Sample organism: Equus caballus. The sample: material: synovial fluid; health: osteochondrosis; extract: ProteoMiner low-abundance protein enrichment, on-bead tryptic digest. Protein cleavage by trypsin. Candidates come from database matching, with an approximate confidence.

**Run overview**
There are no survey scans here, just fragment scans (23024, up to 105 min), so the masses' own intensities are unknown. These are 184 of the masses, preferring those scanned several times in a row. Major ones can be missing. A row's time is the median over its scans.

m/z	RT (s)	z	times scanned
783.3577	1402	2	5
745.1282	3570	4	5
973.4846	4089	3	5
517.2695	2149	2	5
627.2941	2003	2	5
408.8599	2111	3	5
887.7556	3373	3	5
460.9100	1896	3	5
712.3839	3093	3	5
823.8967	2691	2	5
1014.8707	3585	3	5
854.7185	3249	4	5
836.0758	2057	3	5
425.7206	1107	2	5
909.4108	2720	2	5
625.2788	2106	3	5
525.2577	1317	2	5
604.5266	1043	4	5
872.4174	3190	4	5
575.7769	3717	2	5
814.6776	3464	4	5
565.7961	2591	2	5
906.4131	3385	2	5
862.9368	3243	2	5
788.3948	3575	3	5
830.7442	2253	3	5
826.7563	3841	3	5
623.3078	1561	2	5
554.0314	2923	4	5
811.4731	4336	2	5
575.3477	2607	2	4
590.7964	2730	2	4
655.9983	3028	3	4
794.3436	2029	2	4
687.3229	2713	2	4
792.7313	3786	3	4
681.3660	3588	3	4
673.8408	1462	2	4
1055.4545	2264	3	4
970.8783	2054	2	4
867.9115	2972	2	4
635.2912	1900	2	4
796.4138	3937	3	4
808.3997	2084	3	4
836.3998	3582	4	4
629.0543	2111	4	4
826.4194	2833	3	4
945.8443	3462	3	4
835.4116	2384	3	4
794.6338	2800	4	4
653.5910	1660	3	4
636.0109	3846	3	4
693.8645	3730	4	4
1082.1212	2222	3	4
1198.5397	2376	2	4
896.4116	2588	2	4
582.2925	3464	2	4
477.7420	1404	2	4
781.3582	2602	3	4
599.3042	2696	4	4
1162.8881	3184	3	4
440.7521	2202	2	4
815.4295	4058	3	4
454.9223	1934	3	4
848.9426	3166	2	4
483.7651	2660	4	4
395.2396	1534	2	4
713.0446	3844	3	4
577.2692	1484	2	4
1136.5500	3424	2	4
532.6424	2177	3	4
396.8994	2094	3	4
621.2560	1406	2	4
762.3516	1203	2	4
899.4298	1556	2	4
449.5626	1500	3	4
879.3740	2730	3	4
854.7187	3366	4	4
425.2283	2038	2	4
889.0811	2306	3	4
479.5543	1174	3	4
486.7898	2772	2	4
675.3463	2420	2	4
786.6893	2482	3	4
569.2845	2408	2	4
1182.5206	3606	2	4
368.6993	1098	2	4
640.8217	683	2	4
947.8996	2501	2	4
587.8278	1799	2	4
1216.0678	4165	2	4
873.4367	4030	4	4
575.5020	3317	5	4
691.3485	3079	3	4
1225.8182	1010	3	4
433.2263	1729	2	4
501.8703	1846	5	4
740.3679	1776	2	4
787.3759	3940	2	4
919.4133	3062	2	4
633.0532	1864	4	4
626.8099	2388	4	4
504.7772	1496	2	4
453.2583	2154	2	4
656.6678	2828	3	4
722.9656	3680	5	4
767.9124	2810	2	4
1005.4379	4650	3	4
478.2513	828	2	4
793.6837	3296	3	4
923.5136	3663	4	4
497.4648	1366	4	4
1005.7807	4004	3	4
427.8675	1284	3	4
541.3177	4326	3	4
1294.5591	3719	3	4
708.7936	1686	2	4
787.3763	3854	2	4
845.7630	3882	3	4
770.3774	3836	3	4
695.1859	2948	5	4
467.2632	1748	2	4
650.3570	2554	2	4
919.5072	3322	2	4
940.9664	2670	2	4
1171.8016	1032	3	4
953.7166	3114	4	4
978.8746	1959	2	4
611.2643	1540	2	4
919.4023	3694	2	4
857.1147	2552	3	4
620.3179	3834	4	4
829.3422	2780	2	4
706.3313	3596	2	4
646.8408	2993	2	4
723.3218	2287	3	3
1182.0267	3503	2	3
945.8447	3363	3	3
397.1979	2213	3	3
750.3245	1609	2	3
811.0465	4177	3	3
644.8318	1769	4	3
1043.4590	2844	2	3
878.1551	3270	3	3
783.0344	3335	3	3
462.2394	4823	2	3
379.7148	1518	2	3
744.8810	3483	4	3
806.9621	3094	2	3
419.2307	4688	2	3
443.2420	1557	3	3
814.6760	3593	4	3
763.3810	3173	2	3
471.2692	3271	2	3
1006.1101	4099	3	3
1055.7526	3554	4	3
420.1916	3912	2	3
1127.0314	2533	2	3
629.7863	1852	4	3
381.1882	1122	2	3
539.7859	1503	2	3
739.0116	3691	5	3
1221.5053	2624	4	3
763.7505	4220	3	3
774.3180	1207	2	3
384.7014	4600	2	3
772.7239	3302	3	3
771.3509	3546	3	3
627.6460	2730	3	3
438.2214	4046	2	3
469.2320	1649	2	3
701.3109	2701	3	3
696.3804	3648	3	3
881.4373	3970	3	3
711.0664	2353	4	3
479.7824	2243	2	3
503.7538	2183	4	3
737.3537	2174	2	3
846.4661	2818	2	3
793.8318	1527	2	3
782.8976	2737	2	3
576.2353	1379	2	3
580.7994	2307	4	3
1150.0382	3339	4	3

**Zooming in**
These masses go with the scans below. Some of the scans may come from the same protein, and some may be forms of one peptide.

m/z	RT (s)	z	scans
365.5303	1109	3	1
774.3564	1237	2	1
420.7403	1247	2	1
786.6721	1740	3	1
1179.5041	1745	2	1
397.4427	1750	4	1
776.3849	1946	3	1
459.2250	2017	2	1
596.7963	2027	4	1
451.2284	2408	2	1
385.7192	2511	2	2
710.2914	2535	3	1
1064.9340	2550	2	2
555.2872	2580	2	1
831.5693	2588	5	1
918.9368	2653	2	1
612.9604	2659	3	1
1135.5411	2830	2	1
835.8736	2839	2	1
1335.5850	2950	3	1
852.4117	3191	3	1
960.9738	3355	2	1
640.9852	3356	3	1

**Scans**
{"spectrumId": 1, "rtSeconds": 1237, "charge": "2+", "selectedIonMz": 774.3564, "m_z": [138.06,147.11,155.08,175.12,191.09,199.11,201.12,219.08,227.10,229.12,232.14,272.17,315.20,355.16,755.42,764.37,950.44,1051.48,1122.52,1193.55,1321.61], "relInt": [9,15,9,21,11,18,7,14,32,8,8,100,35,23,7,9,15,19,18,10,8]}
Fragment annotation:
y(1)	175.12
y(2)	232.14
y(7)	764.37
y(9)	950.44
y(10)	1051.48
y(11)	1122.52
y(12)	1193.55
y(13)	1321.61
b(2)	227.10
b(3)	355.16
a(2)	199.11
int(TV)	201.12
Best candidate: PEQAATGEC[+57.0215]TATVGR, probability 99%
Protein: Thiol proteinase inhibitor (KNG1, A0A5F5PUE2)

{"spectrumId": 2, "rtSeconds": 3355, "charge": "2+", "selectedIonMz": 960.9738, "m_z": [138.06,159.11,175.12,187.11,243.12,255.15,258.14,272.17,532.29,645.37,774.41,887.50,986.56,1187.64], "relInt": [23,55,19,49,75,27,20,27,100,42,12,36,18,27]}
Fragment annotation:
y(1)	175.12
y(2)	272.17
y(4)	532.29
y(5)	645.37
y(6)	774.41
y(7)	887.50
y(8)	986.56
y(10)	1187.64
b(2)	187.11
b(3)	258.14
y(2)-NH3	255.15
a(2)	159.11
Best candidate: SVASEEMNSVLEIPYPR, probability 99%
Protein: Cartilage acidic protein 1 (CRTAC1, A0A9L0RIU9)

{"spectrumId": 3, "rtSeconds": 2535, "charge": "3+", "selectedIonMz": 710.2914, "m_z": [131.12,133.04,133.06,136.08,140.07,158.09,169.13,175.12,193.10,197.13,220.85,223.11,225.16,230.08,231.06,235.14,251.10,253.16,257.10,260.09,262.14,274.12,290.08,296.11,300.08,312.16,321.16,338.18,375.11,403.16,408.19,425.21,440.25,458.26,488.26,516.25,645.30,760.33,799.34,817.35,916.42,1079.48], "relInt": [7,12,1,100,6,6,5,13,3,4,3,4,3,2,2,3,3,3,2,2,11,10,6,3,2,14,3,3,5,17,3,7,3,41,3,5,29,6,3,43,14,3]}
Fragment annotation:
y(1)	175.12
y(2)	338.18
y(3)	425.21
y(5)	645.30
y(6)	760.33
y(7)	817.35
y(8)	916.42
y(9)	1079.48
b(2)	274.12
b(3)	403.16
b(4)	516.25
y(1)-NH3	158.09
y(2)-NH3	321.16
y(3)-NH3	408.19
y(7)-H2O	799.34
a(4)	488.26
int(YS-CO)	223.11
int(GDG)	230.08
int(DD)	231.06
int(YS)	251.10
int(GSD)	260.09
int(C[+57.0215]E)	290.08
int(GSDD)	375.11
immonium C(cam)	133.04
immonium Y	136.08
Best candidate: LC[+57.0215]EIGSDDC[+57.0215]YVGDGYSYR, probability 99%
Protein: Factor VII-activating protease (HABP2, A0A5F5PJC3)

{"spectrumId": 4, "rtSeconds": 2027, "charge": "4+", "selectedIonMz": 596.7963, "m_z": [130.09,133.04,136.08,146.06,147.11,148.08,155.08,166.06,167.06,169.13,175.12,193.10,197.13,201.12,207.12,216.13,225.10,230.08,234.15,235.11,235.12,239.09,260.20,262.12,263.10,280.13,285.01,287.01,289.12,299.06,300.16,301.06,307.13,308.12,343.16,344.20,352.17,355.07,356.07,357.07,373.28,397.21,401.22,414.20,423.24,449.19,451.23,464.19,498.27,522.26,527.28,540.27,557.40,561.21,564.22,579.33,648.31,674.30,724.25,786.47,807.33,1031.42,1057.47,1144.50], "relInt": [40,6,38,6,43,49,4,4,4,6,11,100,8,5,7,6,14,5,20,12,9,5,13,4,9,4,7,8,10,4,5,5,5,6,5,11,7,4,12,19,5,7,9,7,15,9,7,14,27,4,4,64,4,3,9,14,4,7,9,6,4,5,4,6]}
Fragment annotation:
y(1)	147.11
y(2)	260.20
y(3)	373.28
y(5)	557.40
y(7)	786.47
b(2)	308.12
y(1)-NH3	130.09
a(1)	193.10
a(2)	280.13
int(DIA)	300.16
int(NDI)	343.16
int(NDIA)	414.20
int(PHND)	464.19
int(PHNDIA)	648.31
immonium Y	136.08
Best candidate: [+57.0215]-YSHYNERDEIPHNDIALLK, probability 30%
Protein: Factor VII-activating protease (HABP2, A0A5F5PJC3), if the peptide is right

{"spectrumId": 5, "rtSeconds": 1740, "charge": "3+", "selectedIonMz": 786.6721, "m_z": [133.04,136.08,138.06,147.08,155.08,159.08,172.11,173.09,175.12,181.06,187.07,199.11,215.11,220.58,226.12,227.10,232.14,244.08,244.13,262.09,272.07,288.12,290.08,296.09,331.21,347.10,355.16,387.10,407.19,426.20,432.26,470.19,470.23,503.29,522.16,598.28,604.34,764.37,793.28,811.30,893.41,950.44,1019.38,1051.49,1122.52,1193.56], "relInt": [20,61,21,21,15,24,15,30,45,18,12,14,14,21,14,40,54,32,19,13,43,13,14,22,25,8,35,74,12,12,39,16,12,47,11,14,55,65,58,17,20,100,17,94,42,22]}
Relative to scan 1, this peptide measures about 810.30 Da heavier. Shared peaks include scan 1's y(1), y(2), y(7), y(9), y(10), y(11) and y(12).
Fragment annotation:
y(1)	175.12
y(2)	232.14
y(3)	331.21
y(4)	432.26
y(5)	503.29
y(6)	604.34
y(7)	764.37
y(8)	893.41
y(9)	950.44
y(10)	1051.49
y(11)	1122.52
y(12)	1193.56
b(2)	290.08
b(6)	811.30
y(2)-NH3	215.11
b(2)-H2O	272.07
b(3)-H2O	387.10
b(6)-H2O	793.28
b(8)-H2O	1019.38
a(2)	262.09
int(AT-H2O)	155.08
int(TG)	159.08
int(AT)	173.09
int(GE)	187.07
int(PE-CO)	199.11
int(PE)	227.10
int(KD)	244.13
int(TGE)	288.12
int(GEC[+57.0215])	347.10
int(PEQ)	355.16
int(DYK)	407.19
int(PEQA)	426.20
int(DPEQ)	470.19
int(KDPE)	470.23
int(PEQAAT)	598.28
immonium C(cam)	133.04
immonium Y	136.08
Best candidate: EC[+57.0215]DYKDPEQAATGEC[+57.0215]TATVGR, probability 99%
Protein: Thiol proteinase inhibitor (KNG1, A0A5F5PUE2)

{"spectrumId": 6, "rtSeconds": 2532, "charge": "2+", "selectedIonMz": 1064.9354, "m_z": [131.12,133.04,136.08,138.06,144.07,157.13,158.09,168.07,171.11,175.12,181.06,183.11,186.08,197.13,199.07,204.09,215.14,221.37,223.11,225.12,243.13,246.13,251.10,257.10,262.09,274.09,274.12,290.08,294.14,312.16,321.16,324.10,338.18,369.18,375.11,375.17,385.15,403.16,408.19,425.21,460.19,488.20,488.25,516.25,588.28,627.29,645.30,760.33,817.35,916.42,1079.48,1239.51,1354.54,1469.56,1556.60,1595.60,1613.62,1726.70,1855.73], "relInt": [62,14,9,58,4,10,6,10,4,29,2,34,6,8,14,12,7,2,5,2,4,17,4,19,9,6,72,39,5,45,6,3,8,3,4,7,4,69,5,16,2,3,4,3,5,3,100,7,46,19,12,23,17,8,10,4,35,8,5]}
The same neutral mass as scan 3, at another charge and at about the same time. The peaks in common include scan 3's y(1), y(2), y(3), y(5), y(6), y(7), y(8) and y(9).
Fragment annotation:
y(1)	175.12
y(2)	338.18
y(3)	425.21
y(4)	588.28
y(5)	645.30
y(6)	760.33
y(7)	817.35
y(8)	916.42
y(9)	1079.48
y(10)	1239.51
y(11)	1354.54
y(12)	1469.56
y(13)	1556.60
y(14)	1613.62
y(15)	1726.70
b(2)	274.12
b(3)	403.16
b(4)	516.25
y(1)-NH3	158.09
y(2)-NH3	321.16
y(3)-NH3	408.19
y(5)-H2O	627.29
y(14)-H2O	1595.60
b(3)-H2O	385.15
a(2)	246.13
a(3)	375.17
a(4)	488.25
int(IG)	171.11
int(EI-CO)	215.14
int(YS-CO)	223.11
int(EI-H2O)	225.12
int(EI)	243.13
int(YS)	251.10
int(C[+57.0215]E-CO)	262.09
int(C[+57.0215]E)	290.08
int(C[+57.0215]Y)	324.10
int(GSDD)	375.11
int(C[+57.0215]EIG)	460.19
immonium C(cam)	133.04
immonium Y	136.08
Best candidate: LC[+57.0215]EIGSDDC[+57.0215]YVGDGYSYR, probability 99%
Protein: Factor VII-activating protease (HABP2, A0A5F5PJC3)

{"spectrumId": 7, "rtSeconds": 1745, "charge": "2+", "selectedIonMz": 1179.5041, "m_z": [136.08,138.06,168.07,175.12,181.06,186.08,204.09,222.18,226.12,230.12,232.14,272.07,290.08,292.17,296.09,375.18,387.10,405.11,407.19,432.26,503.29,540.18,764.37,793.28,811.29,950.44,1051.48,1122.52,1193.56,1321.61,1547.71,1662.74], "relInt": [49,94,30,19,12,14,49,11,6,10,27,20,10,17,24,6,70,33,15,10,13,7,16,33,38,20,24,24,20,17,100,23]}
The same neutral mass as scan 5, in a different charge state and at about the same time. Shared peaks include scan 5's y(2), y(4), y(5), y(7), y(9), y(10), y(11) and y(12).
Fragment annotation:
y(1)	175.12
y(2)	232.14
y(4)	432.26
y(5)	503.29
y(7)	764.37
y(9)	950.44
y(10)	1051.48
y(11)	1122.52
y(12)	1193.56
y(13)	1321.61
y(15)	1547.71
y(16)	1662.74
b(2)	290.08
b(3)	405.11
b(6)	811.29
b(2)-H2O	272.07
b(3)-H2O	387.10
b(6)-H2O	793.28
int(YK)	292.17
int(DYK)	407.19
immonium Y	136.08
Best candidate: EC[+57.0215]DYKDPEQAATGEC[+57.0215]TATVGR, probability 99%
Protein: Thiol proteinase inhibitor (KNG1, A0A5F5PUE2)

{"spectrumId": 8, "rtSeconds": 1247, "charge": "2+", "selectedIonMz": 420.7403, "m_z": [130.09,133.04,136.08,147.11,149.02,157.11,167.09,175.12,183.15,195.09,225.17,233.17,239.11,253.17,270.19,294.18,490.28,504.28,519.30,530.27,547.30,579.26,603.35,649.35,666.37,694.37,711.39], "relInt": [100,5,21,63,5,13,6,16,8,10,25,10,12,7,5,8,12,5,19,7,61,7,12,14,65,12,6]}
Fragment annotation:
y(1)	147.11
y(2)	294.18
b(2)	270.19
b(4)	490.28
b(5)	547.30
b(6)	694.37
y(1)-NH3	130.09
b(2)-NH3	253.17
b(5)-NH3	530.27
a(5)	519.30
a(6)	666.37
immonium Y	136.08
Best candidate: RIYGGFK, probability 98%
Protein: Factor VII-activating protease (HABP2, A0A5F5PJC3)

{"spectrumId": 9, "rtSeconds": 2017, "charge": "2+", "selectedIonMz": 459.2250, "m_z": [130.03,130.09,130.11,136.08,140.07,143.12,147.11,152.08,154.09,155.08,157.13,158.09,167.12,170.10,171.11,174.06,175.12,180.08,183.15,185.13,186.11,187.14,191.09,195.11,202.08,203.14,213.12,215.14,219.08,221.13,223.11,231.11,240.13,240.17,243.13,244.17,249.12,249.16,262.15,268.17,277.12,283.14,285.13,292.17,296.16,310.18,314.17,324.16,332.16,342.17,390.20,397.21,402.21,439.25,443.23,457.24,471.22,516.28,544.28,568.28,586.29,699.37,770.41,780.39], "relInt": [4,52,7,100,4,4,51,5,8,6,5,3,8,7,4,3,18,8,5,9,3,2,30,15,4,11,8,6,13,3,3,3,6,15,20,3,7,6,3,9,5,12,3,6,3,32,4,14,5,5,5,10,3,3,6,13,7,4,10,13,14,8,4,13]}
Fragment annotation:
y(1)	147.11
y(2)	310.18
y(3)	457.24
y(4)	586.29
y(5)	699.37
y(6)	770.41
b(2)	219.08
b(3)	332.16
y(1)-NH3	130.09
y(2)-H2O	292.17
y(4)-H2O	568.28
y(4)-NH3++	285.13
b(2)-CH4SO	155.08
b(3)-CH4SO	268.17
b(4)-CH4SO	397.21
b(5)-CH4SO	544.28
a(2)	191.09
int(AL-CO)	157.13
int(AL)	185.13
int(LE-CO)	215.14
int(LE)	243.13
int(EF-CO)	249.12
int(EF)	277.12
int(ALE-H2O)	296.16
int(ALE)	314.17
int(LEF)	390.20
immonium Y	136.08
Best candidate: M[+15.9949]ALEFYK, probability 99%
Protein: Sushi domain-containing protein (LOC106783161, F6YWC0)

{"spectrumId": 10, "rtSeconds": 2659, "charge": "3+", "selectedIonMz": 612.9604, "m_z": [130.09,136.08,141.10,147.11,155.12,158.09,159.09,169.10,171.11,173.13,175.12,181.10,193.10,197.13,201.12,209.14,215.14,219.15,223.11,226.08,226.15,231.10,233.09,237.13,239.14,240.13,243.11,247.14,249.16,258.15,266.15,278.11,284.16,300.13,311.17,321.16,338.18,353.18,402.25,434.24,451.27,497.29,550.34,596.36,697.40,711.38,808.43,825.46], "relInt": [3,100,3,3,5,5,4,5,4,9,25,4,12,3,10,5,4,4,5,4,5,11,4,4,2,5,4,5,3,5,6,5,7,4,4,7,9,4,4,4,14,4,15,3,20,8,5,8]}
Fragment annotation:
y(1)	175.12
y(2)	338.18
y(3)	451.27
y(4)	550.34
y(5)	697.40
y(6)	825.46
b(2)	278.11
y(1)-NH3	158.09
y(2)-NH3	321.16
y(3)-NH3	434.24
y(6)-NH3	808.43
int(FV-CO)	219.15
int(NQ)	243.11
int(FV)	247.14
int(NQG)	300.13
immonium Y	136.08
Best candidate: YNQGNQSGYQFVLYR, probability 99%
Protein: Thiol proteinase inhibitor (KNG1, A0A5F5PUE2)

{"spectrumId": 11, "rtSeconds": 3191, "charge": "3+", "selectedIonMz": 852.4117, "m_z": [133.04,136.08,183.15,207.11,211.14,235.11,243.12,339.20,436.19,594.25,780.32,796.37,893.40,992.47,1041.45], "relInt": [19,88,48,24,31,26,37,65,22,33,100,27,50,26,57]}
Fragment annotation:
y(3)	436.19
y(5)	594.25
y(7)	780.32
y(8)	893.40
y(9)	992.47
b(9)	1041.45
a(1)	133.04
int(LP-CO)	183.15
int(LP)	211.14
int(PLQ)	339.20
immonium Y	136.08
Best candidate: C[+57.0215]YPHPGSELPLQALVLGEGTC[+57.0215]EK, probability 90%
Protein: Insulin-like growth factor-binding protein 2 (IGFBP2, A0A3Q2HNV2)

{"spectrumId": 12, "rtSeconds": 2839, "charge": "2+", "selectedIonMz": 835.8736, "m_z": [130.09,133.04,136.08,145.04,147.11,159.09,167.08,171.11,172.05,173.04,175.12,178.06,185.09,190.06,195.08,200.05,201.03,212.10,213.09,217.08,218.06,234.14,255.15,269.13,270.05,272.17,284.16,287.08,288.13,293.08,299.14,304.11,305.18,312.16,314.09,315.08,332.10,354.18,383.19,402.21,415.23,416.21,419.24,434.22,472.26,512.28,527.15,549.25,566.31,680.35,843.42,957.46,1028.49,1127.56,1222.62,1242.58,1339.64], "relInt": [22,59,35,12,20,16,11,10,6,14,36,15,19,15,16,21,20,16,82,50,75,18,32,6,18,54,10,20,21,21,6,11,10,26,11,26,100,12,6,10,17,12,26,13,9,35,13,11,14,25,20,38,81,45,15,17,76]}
Fragment annotation:
y(1)	175.12
y(2)	272.17
y(3)	419.24
y(4)	566.31
y(5)	680.35
y(6)	843.42
y(7)	957.46
y(8)	1028.49
y(9)	1127.56
y(10)	1242.58
y(11)	1339.64
b(2)	218.06
b(3)	332.10
y(2)-NH3	255.15
y(3)-NH3	402.21
b(2)-H2O	200.05
b(3)-H2O	314.09
b(3)-NH3	315.08
b(5)-NH3	527.15
a(1)	133.04
a(2)	190.06
a(3)	304.11
int(VA)	171.11
int(PD-CO)	185.09
int(NP)	212.10
int(PD)	213.09
int(GNP)	269.13
int(PDV)	312.16
int(PDVA)	383.19
immonium Y	136.08
Best candidate: C[+57.0215]GNPDVANYNFFPR, probability 99%
Protein: 72 kDa type IV collagenase (MMP2, A0A3Q2H348)

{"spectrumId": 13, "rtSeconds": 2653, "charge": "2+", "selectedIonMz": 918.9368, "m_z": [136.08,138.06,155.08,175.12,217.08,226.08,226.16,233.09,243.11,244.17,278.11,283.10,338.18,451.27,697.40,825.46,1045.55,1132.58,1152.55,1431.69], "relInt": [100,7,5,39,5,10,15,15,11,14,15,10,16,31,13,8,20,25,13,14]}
Same neutral mass as scan 10, in a different charge state and at about the same time. Recurring here: scan 10's b(2), y(1), y(2), y(3), y(5) and y(6).
Fragment annotation:
y(1)	175.12
y(2)	338.18
y(3)	451.27
y(5)	697.40
y(6)	825.46
y(8)	1045.55
y(9)	1132.58
b(2)	278.11
int(NQ)	243.11
immonium Y	136.08
Best candidate: YNQGNQSGYQFVLYR, probability 99%
Protein: Thiol proteinase inhibitor (KNG1, A0A5F5PUE2)

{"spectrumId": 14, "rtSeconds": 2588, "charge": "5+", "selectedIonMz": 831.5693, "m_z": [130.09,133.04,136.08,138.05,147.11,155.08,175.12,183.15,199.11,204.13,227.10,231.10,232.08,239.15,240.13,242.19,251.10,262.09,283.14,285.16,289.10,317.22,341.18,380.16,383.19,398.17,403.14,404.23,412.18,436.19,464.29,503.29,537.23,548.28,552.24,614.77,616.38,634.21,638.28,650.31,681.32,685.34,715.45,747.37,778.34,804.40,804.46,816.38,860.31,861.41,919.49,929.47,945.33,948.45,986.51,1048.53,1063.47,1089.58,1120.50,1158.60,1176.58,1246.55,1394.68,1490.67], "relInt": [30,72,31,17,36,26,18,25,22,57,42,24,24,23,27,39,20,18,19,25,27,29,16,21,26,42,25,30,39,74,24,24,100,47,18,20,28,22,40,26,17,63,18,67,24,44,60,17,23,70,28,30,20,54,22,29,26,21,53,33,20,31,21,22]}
Fragment annotation:
y(1)	147.11
y(3)	436.19
y(4)	537.23
y(5)	650.31
y(6)	747.37
y(7)	804.40
y(8)	861.41
y(9)	948.45
y(10)	1063.47
y(11)	1120.50
b(4)	548.28
b(5)	685.34
b(6)	816.38
b(7)	929.47
b(10)	1246.55
b(12)	1490.67
y(1)-NH3	130.09
y(11)-NH3++	552.24
b(10)-H2O++	614.77
int(PG)	155.08
int(C[+57.0215]A)	232.08
int(TC[+57.0215])	262.09
int(PGQ)	283.14
int(GNL)	285.16
int(C[+57.0215]Q)	289.10
int(PGQD)	398.17
int(C[+57.0215]AGN)	403.14
immonium C(cam)	133.04
immonium Y	136.08
Best candidate: RLYDHMIDDSMIC[+57.0215]AGNLQKPGQDSC[+57.0215]QGDSGGPLTC[+57.0215]EK, probability 90%
Protein: Factor VII-activating protease (HABP2, A0A5F5PJC3)

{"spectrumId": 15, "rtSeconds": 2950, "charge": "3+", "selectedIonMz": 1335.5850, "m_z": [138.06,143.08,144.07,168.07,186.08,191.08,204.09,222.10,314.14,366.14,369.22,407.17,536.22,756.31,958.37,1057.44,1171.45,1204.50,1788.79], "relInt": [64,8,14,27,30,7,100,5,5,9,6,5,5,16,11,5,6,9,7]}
Fragment annotation:
y(4)	536.22
y(6)	756.31
y(8)	958.37
y(9)	1057.44
y(10)	1204.50
a(2)	191.08
Best candidate: SMQPGSDQNHFC[+57.0215]QPTDVAVDPNTGTIFVSDGYC[+57.0215]NSR picked at isotope +3, probability 50%; SMQPGSDQNHFC[+57.0215]QPTDVAVDPN[+0.9840]TGTIFVSDGYC[+57.0215]NSR picked at isotope +2, probability 5%
Protein: Precursor peptide (Q28390), if the peptide is right

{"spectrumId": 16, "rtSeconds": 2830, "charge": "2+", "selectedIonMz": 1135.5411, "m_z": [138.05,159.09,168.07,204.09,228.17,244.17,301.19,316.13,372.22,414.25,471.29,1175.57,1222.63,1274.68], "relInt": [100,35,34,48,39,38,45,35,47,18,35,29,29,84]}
Fragment annotation:
y(2)	244.17
y(3)	301.19
y(4)	372.22
y(5)	471.29
y(12)	1175.57
b(2)	228.17
b(3)	414.25
int(WE)	316.13
immonium W	159.09
Best candidate: VKWEYC[+57.0215]DISAC[+57.0215]SALDVAGPK picked at isotope +1, probability 90%
Protein: Factor VII-activating protease (HABP2, A0A5F5PJC3)

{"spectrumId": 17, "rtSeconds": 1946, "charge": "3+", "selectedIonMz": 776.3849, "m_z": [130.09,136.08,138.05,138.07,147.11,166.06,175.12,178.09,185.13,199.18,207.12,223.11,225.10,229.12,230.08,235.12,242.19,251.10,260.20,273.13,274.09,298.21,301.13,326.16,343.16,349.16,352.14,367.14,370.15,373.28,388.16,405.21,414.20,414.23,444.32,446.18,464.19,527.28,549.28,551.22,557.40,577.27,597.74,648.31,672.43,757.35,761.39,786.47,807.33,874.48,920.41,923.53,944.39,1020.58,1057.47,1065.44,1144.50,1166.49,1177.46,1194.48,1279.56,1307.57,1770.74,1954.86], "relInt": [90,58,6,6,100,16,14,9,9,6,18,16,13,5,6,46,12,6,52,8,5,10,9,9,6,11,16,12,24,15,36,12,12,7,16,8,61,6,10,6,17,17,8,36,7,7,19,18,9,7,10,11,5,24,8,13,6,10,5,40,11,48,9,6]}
Fragment annotation:
y(1)	147.11
y(2)	260.20
y(3)	373.28
y(4)	444.32
y(5)	557.40
y(6)	672.43
y(7)	786.47
y(8)	923.53
y(9)	1020.58
b(2)	251.10
b(3)	388.16
b(4)	551.22
b(8)	1065.44
b(9)	1194.48
b(9)++	597.74
b(10)	1307.57
b(14)	1770.74
b(16)	1954.86
y(1)-NH3	130.09
y(2)-H2O	242.19
b(3)-H2O	370.15
b(9)-NH3	1177.46
a(2)	223.11
a(9)	1166.49
a(10)	1279.56
int(IA)	185.13
int(PH-CO)	207.12
int(SH)	225.10
int(DI)	229.12
int(ND)	230.08
int(PH)	235.12
int(HY-CO)	273.13
int(IAL)	298.21
int(HY)	301.13
int(NDI)	343.16
int(PHN)	349.16
int(HND)	367.14
int(NDIA)	414.20
int(PHND)	464.19
int(PHNDI)	577.27
int(PHNDIA)	648.31
immonium Y	136.08
Best candidate: YSHYNERDEIPHNDIALLK, probability 99%
Protein: Factor VII-activating protease (HABP2, A0A5F5PJC3)

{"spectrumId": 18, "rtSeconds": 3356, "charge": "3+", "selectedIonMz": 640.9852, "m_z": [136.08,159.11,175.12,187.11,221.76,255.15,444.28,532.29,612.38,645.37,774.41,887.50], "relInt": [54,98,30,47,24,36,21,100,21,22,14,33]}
The same neutral mass as scan 2, at another charge and at about the same time. Shared peaks include that scan's b(2), y(1), y(4), y(5), y(6) and y(7).
Fragment annotation:
y(1)	175.12
y(4)	532.29
y(5)	645.37
y(6)	774.41
y(7)	887.50
b(2)	187.11
y(2)-NH3	255.15
a(2)	159.11
immonium Y	136.08
Best candidate: SVASEEMNSVLEIPYPR, probability 90%
Protein: Cartilage acidic protein 1 (CRTAC1, A0A9L0RIU9)

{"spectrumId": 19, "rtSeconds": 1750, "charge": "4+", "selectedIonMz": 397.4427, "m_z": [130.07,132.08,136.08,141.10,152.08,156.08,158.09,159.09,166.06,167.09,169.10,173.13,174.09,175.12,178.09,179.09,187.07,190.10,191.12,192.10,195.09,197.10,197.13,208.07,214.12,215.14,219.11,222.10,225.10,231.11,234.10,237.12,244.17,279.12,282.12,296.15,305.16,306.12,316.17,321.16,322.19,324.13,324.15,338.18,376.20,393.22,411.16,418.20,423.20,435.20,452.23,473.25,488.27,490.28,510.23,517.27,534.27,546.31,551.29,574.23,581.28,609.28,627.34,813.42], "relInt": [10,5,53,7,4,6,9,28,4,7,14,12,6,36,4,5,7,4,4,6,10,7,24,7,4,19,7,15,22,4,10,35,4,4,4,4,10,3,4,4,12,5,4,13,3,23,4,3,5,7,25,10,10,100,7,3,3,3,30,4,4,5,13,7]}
Fragment annotation:
y(1)	175.12
y(2)	322.19
y(3)	393.22
y(4)	490.28
y(5)	627.34
y(6)	813.42
y(1)-NH3	158.09
y(2)-NH3	305.16
y(3)-NH3	376.20
y(4)-NH3	473.25
a(2)	237.12
int(PA-CO)	141.10
int(HG-CO)	167.09
int(PA)	169.10
int(GE)	187.07
int(AF-CO)	191.12
int(HG)	195.09
int(SH-CO)	197.10
int(AF)	219.11
int(SH)	225.10
int(SHG)	282.12
int(PAF)	316.17
int(SHGE)	411.16
int(HGEV)	423.20
immonium Y	136.08
immonium W	159.09
Best candidate: TYSHGEVWHPAFR, probability 99%
Protein: Chordin like 2 (CHRDL2, A0A3Q2I865)

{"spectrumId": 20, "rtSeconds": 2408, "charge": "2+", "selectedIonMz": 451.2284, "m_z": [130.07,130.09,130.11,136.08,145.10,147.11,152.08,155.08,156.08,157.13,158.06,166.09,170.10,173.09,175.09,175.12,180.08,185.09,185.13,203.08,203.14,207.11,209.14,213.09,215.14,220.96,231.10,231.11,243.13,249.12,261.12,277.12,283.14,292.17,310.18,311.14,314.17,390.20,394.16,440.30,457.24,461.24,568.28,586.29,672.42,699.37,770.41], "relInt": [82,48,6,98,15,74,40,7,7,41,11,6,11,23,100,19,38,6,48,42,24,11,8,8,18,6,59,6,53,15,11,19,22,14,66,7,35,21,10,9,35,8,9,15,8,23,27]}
Compared with scan 9, the neutral mass is about 15.99 Da lighter. Shared peaks include that scan's y(1), y(2), y(3), y(4), y(5) and y(6). Shifted by that mass: that scan's b(2) to 203.08.
Fragment annotation:
y(1)	147.11
y(2)	310.18
y(3)	457.24
y(4)	586.29
y(5)	699.37
y(6)	770.41
b(2)	203.08
y(1)-NH3	130.09
y(2)-H2O	292.17
y(4)-H2O	568.28
a(2)	175.09
int(AL-CO)	157.13
int(AL)	185.13
int(LE-CO)	215.14
int(LE)	243.13
int(EF-CO)	249.12
int(EF)	277.12
int(FY-CO)	283.14
int(FY)	311.14
int(ALE)	314.17
int(LEF)	390.20
int(ALEF)	461.24
immonium Y	136.08
Best candidate: MALEFYK, probability 99%
Protein: Sushi domain-containing protein (LOC106783161, F6YWC0)

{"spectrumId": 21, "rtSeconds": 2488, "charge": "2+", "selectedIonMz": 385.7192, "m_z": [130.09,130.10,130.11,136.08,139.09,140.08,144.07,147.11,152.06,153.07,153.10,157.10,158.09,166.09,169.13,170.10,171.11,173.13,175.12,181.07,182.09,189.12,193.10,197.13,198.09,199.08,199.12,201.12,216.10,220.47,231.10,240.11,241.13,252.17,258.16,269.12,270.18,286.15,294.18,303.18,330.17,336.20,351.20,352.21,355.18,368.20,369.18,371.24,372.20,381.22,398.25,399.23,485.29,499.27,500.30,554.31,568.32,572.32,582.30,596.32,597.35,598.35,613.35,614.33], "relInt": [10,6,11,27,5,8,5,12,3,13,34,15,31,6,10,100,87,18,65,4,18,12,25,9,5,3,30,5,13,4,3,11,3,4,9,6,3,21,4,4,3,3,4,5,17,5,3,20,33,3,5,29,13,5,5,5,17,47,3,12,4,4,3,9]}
Fragment annotation: no assignments
Best candidate: unknown

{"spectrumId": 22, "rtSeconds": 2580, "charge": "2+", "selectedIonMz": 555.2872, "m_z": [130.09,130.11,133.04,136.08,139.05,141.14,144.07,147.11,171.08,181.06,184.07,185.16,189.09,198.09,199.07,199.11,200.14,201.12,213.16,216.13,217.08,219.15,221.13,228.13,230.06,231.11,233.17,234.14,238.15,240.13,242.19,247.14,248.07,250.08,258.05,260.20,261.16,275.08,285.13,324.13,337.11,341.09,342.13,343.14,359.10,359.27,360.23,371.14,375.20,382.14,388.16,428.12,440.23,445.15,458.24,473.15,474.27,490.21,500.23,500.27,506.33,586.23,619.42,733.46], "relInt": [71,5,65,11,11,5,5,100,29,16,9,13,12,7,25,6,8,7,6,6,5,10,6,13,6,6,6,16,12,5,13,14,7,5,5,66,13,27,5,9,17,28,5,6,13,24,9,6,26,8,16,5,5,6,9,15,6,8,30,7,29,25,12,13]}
Fragment annotation:
y(1)	147.11
y(2)	260.20
y(3)	359.27
y(4)	506.33
y(5)	619.42
y(6)	733.46
b(2)	217.08
y(1)-NH3	130.09
y(2)-H2O	242.19
b(2)-H2O	199.07
b(3)-H2O	359.10
b(4)-H2O	473.15
b(5)-H2O	586.23
a(2)	189.09
int(VL-CO)	185.16
int(NL-CO)	200.14
int(VL)	213.16
int(FV-CO)	219.15
int(NL)	228.13
int(SC[+57.0215]-H2O)	230.06
int(LF-CO)	233.17
int(FV)	247.14
int(SC[+57.0215])	248.07
int(LF)	261.16
int(C[+57.0215]N)	275.08
int(LFV)	360.23
int(NLF)	375.20
int(C[+57.0215]NL)	388.16
int(NLFV)	474.27
immonium C(cam)	133.04
Best candidate: ESC[+57.0215]NLFVLK, probability 99%
Protein: 72 kDa type IV collagenase (MMP2, A0A3Q2H348)

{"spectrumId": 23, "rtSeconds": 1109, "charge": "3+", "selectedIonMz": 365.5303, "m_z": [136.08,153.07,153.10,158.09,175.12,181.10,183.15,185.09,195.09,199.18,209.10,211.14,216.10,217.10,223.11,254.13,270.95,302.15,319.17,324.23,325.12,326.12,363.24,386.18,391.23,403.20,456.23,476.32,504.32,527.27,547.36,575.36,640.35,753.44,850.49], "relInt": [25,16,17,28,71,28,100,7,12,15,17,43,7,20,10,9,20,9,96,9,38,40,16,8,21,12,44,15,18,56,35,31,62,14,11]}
Fragment annotation:
y(1)	175.12
y(3)	319.17
y(4)	456.23
y(5)	527.27
y(6)	640.35
y(7)	753.44
y(8)	850.49
y(1)-NH3	158.09
y(3)-NH3	302.15
b(2)-CH4SO	181.10
b(4)-CH4SO	391.23
b(5)-CH4SO	504.32
b(6)-CH4SO	575.36
a(2)	217.10
int(PI-CO)	183.15
int(HG)	195.09
int(AH)	209.10
int(PI)	211.14
int(PII)	324.23
Best candidate: M[+15.9949]PPIIAHGSR, probability 99%
Protein: Sushi domain-containing protein (LOC106783161, F6YWC0)

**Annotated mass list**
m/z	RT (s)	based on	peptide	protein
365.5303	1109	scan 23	M[+15.9949]PPIIAHGSR	Sushi domain-containing protein (F6YWC0)
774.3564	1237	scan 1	PEQAATGEC[+57.0215]TATVGR	KNG1
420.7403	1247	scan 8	RIYGGFK	HABP2
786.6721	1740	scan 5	EC[+57.0215]DYKDPEQAATGEC[+57.0215]TATVGR	KNG1
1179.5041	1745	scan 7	EC[+57.0215]DYKDPEQAATGEC[+57.0215]TATVGR	KNG1
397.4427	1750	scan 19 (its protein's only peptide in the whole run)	TYSHGEVWHPAFR	CHRDL2 (rests on one peptide)
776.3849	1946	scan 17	YSHYNERDEIPHNDIALLK	HABP2
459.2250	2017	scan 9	M[+15.9949]ALEFYK	Sushi domain-containing protein (F6YWC0)
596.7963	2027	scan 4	[+57.0215]-YSHYNERDEIPHNDIALLK (only a guess)	HABP2, if the peptide is right
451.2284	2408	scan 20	MALEFYK	Sushi domain-containing protein (F6YWC0)
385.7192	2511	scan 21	unknown	-
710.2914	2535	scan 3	LC[+57.0215]EIGSDDC[+57.0215]YVGDGYSYR	HABP2
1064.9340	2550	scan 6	LC[+57.0215]EIGSDDC[+57.0215]YVGDGYSYR	HABP2
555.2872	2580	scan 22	ESC[+57.0215]NLFVLK	MMP2
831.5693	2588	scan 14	RLYDHMIDDSMIC[+57.0215]AGNLQKPGQDSC[+57.0215]QGDSGGPLTC[+57.0215]EK	HABP2
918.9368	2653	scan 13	YNQGNQSGYQFVLYR	KNG1
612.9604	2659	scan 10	YNQGNQSGYQFVLYR	KNG1
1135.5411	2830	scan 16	VKWEYC[+57.0215]DISAC[+57.0215]SALDVAGPK picked at isotope +1	HABP2
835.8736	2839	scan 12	C[+57.0215]GNPDVANYNFFPR	MMP2
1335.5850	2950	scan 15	SMQPGSDQNHFC[+57.0215]QPTDVAVDPNTGTIFVSDGYC[+57.0215]NSR picked at isotope +3 (uncertain)	Precursor peptide (Q28390), if the peptide is right
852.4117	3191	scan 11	C[+57.0215]YPHPGSELPLQALVLGEGTC[+57.0215]EK	IGFBP2
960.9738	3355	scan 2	SVASEEMNSVLEIPYPR	CRTAC1
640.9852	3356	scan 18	SVASEEMNSVLEIPYPR	CRTAC1

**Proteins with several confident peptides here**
- Scans 1, 5, 7, 10 and 13: 3 peptides of Thiol proteinase inhibitor (KNG1, A0A5F5PUE2). These scans cover residues 43-57 and 92-112 of its 653 residues.
- Scans 3, 6, 8, 14, 16 and 17: 5 peptides of Factor VII-activating protease (HABP2, A0A5F5PJC3). These scans cover residues 145-162, 225-244, 272-278, 357-375 and 440-476 of its 519 residues. Scan 4 may belong here too.
- Scans 9, 20 and 23: 2 peptides of Sushi domain-containing protein (LOC106783161, F6YWC0). These scans cover residues 36-45 and 175-181 of its 193 residues.
- Scans 12 and 22: 2 peptides of 72 kDa type IV collagenase (MMP2, A0A3Q2H348). These scans cover residues 64-72 and 103-116 of its 659 residues.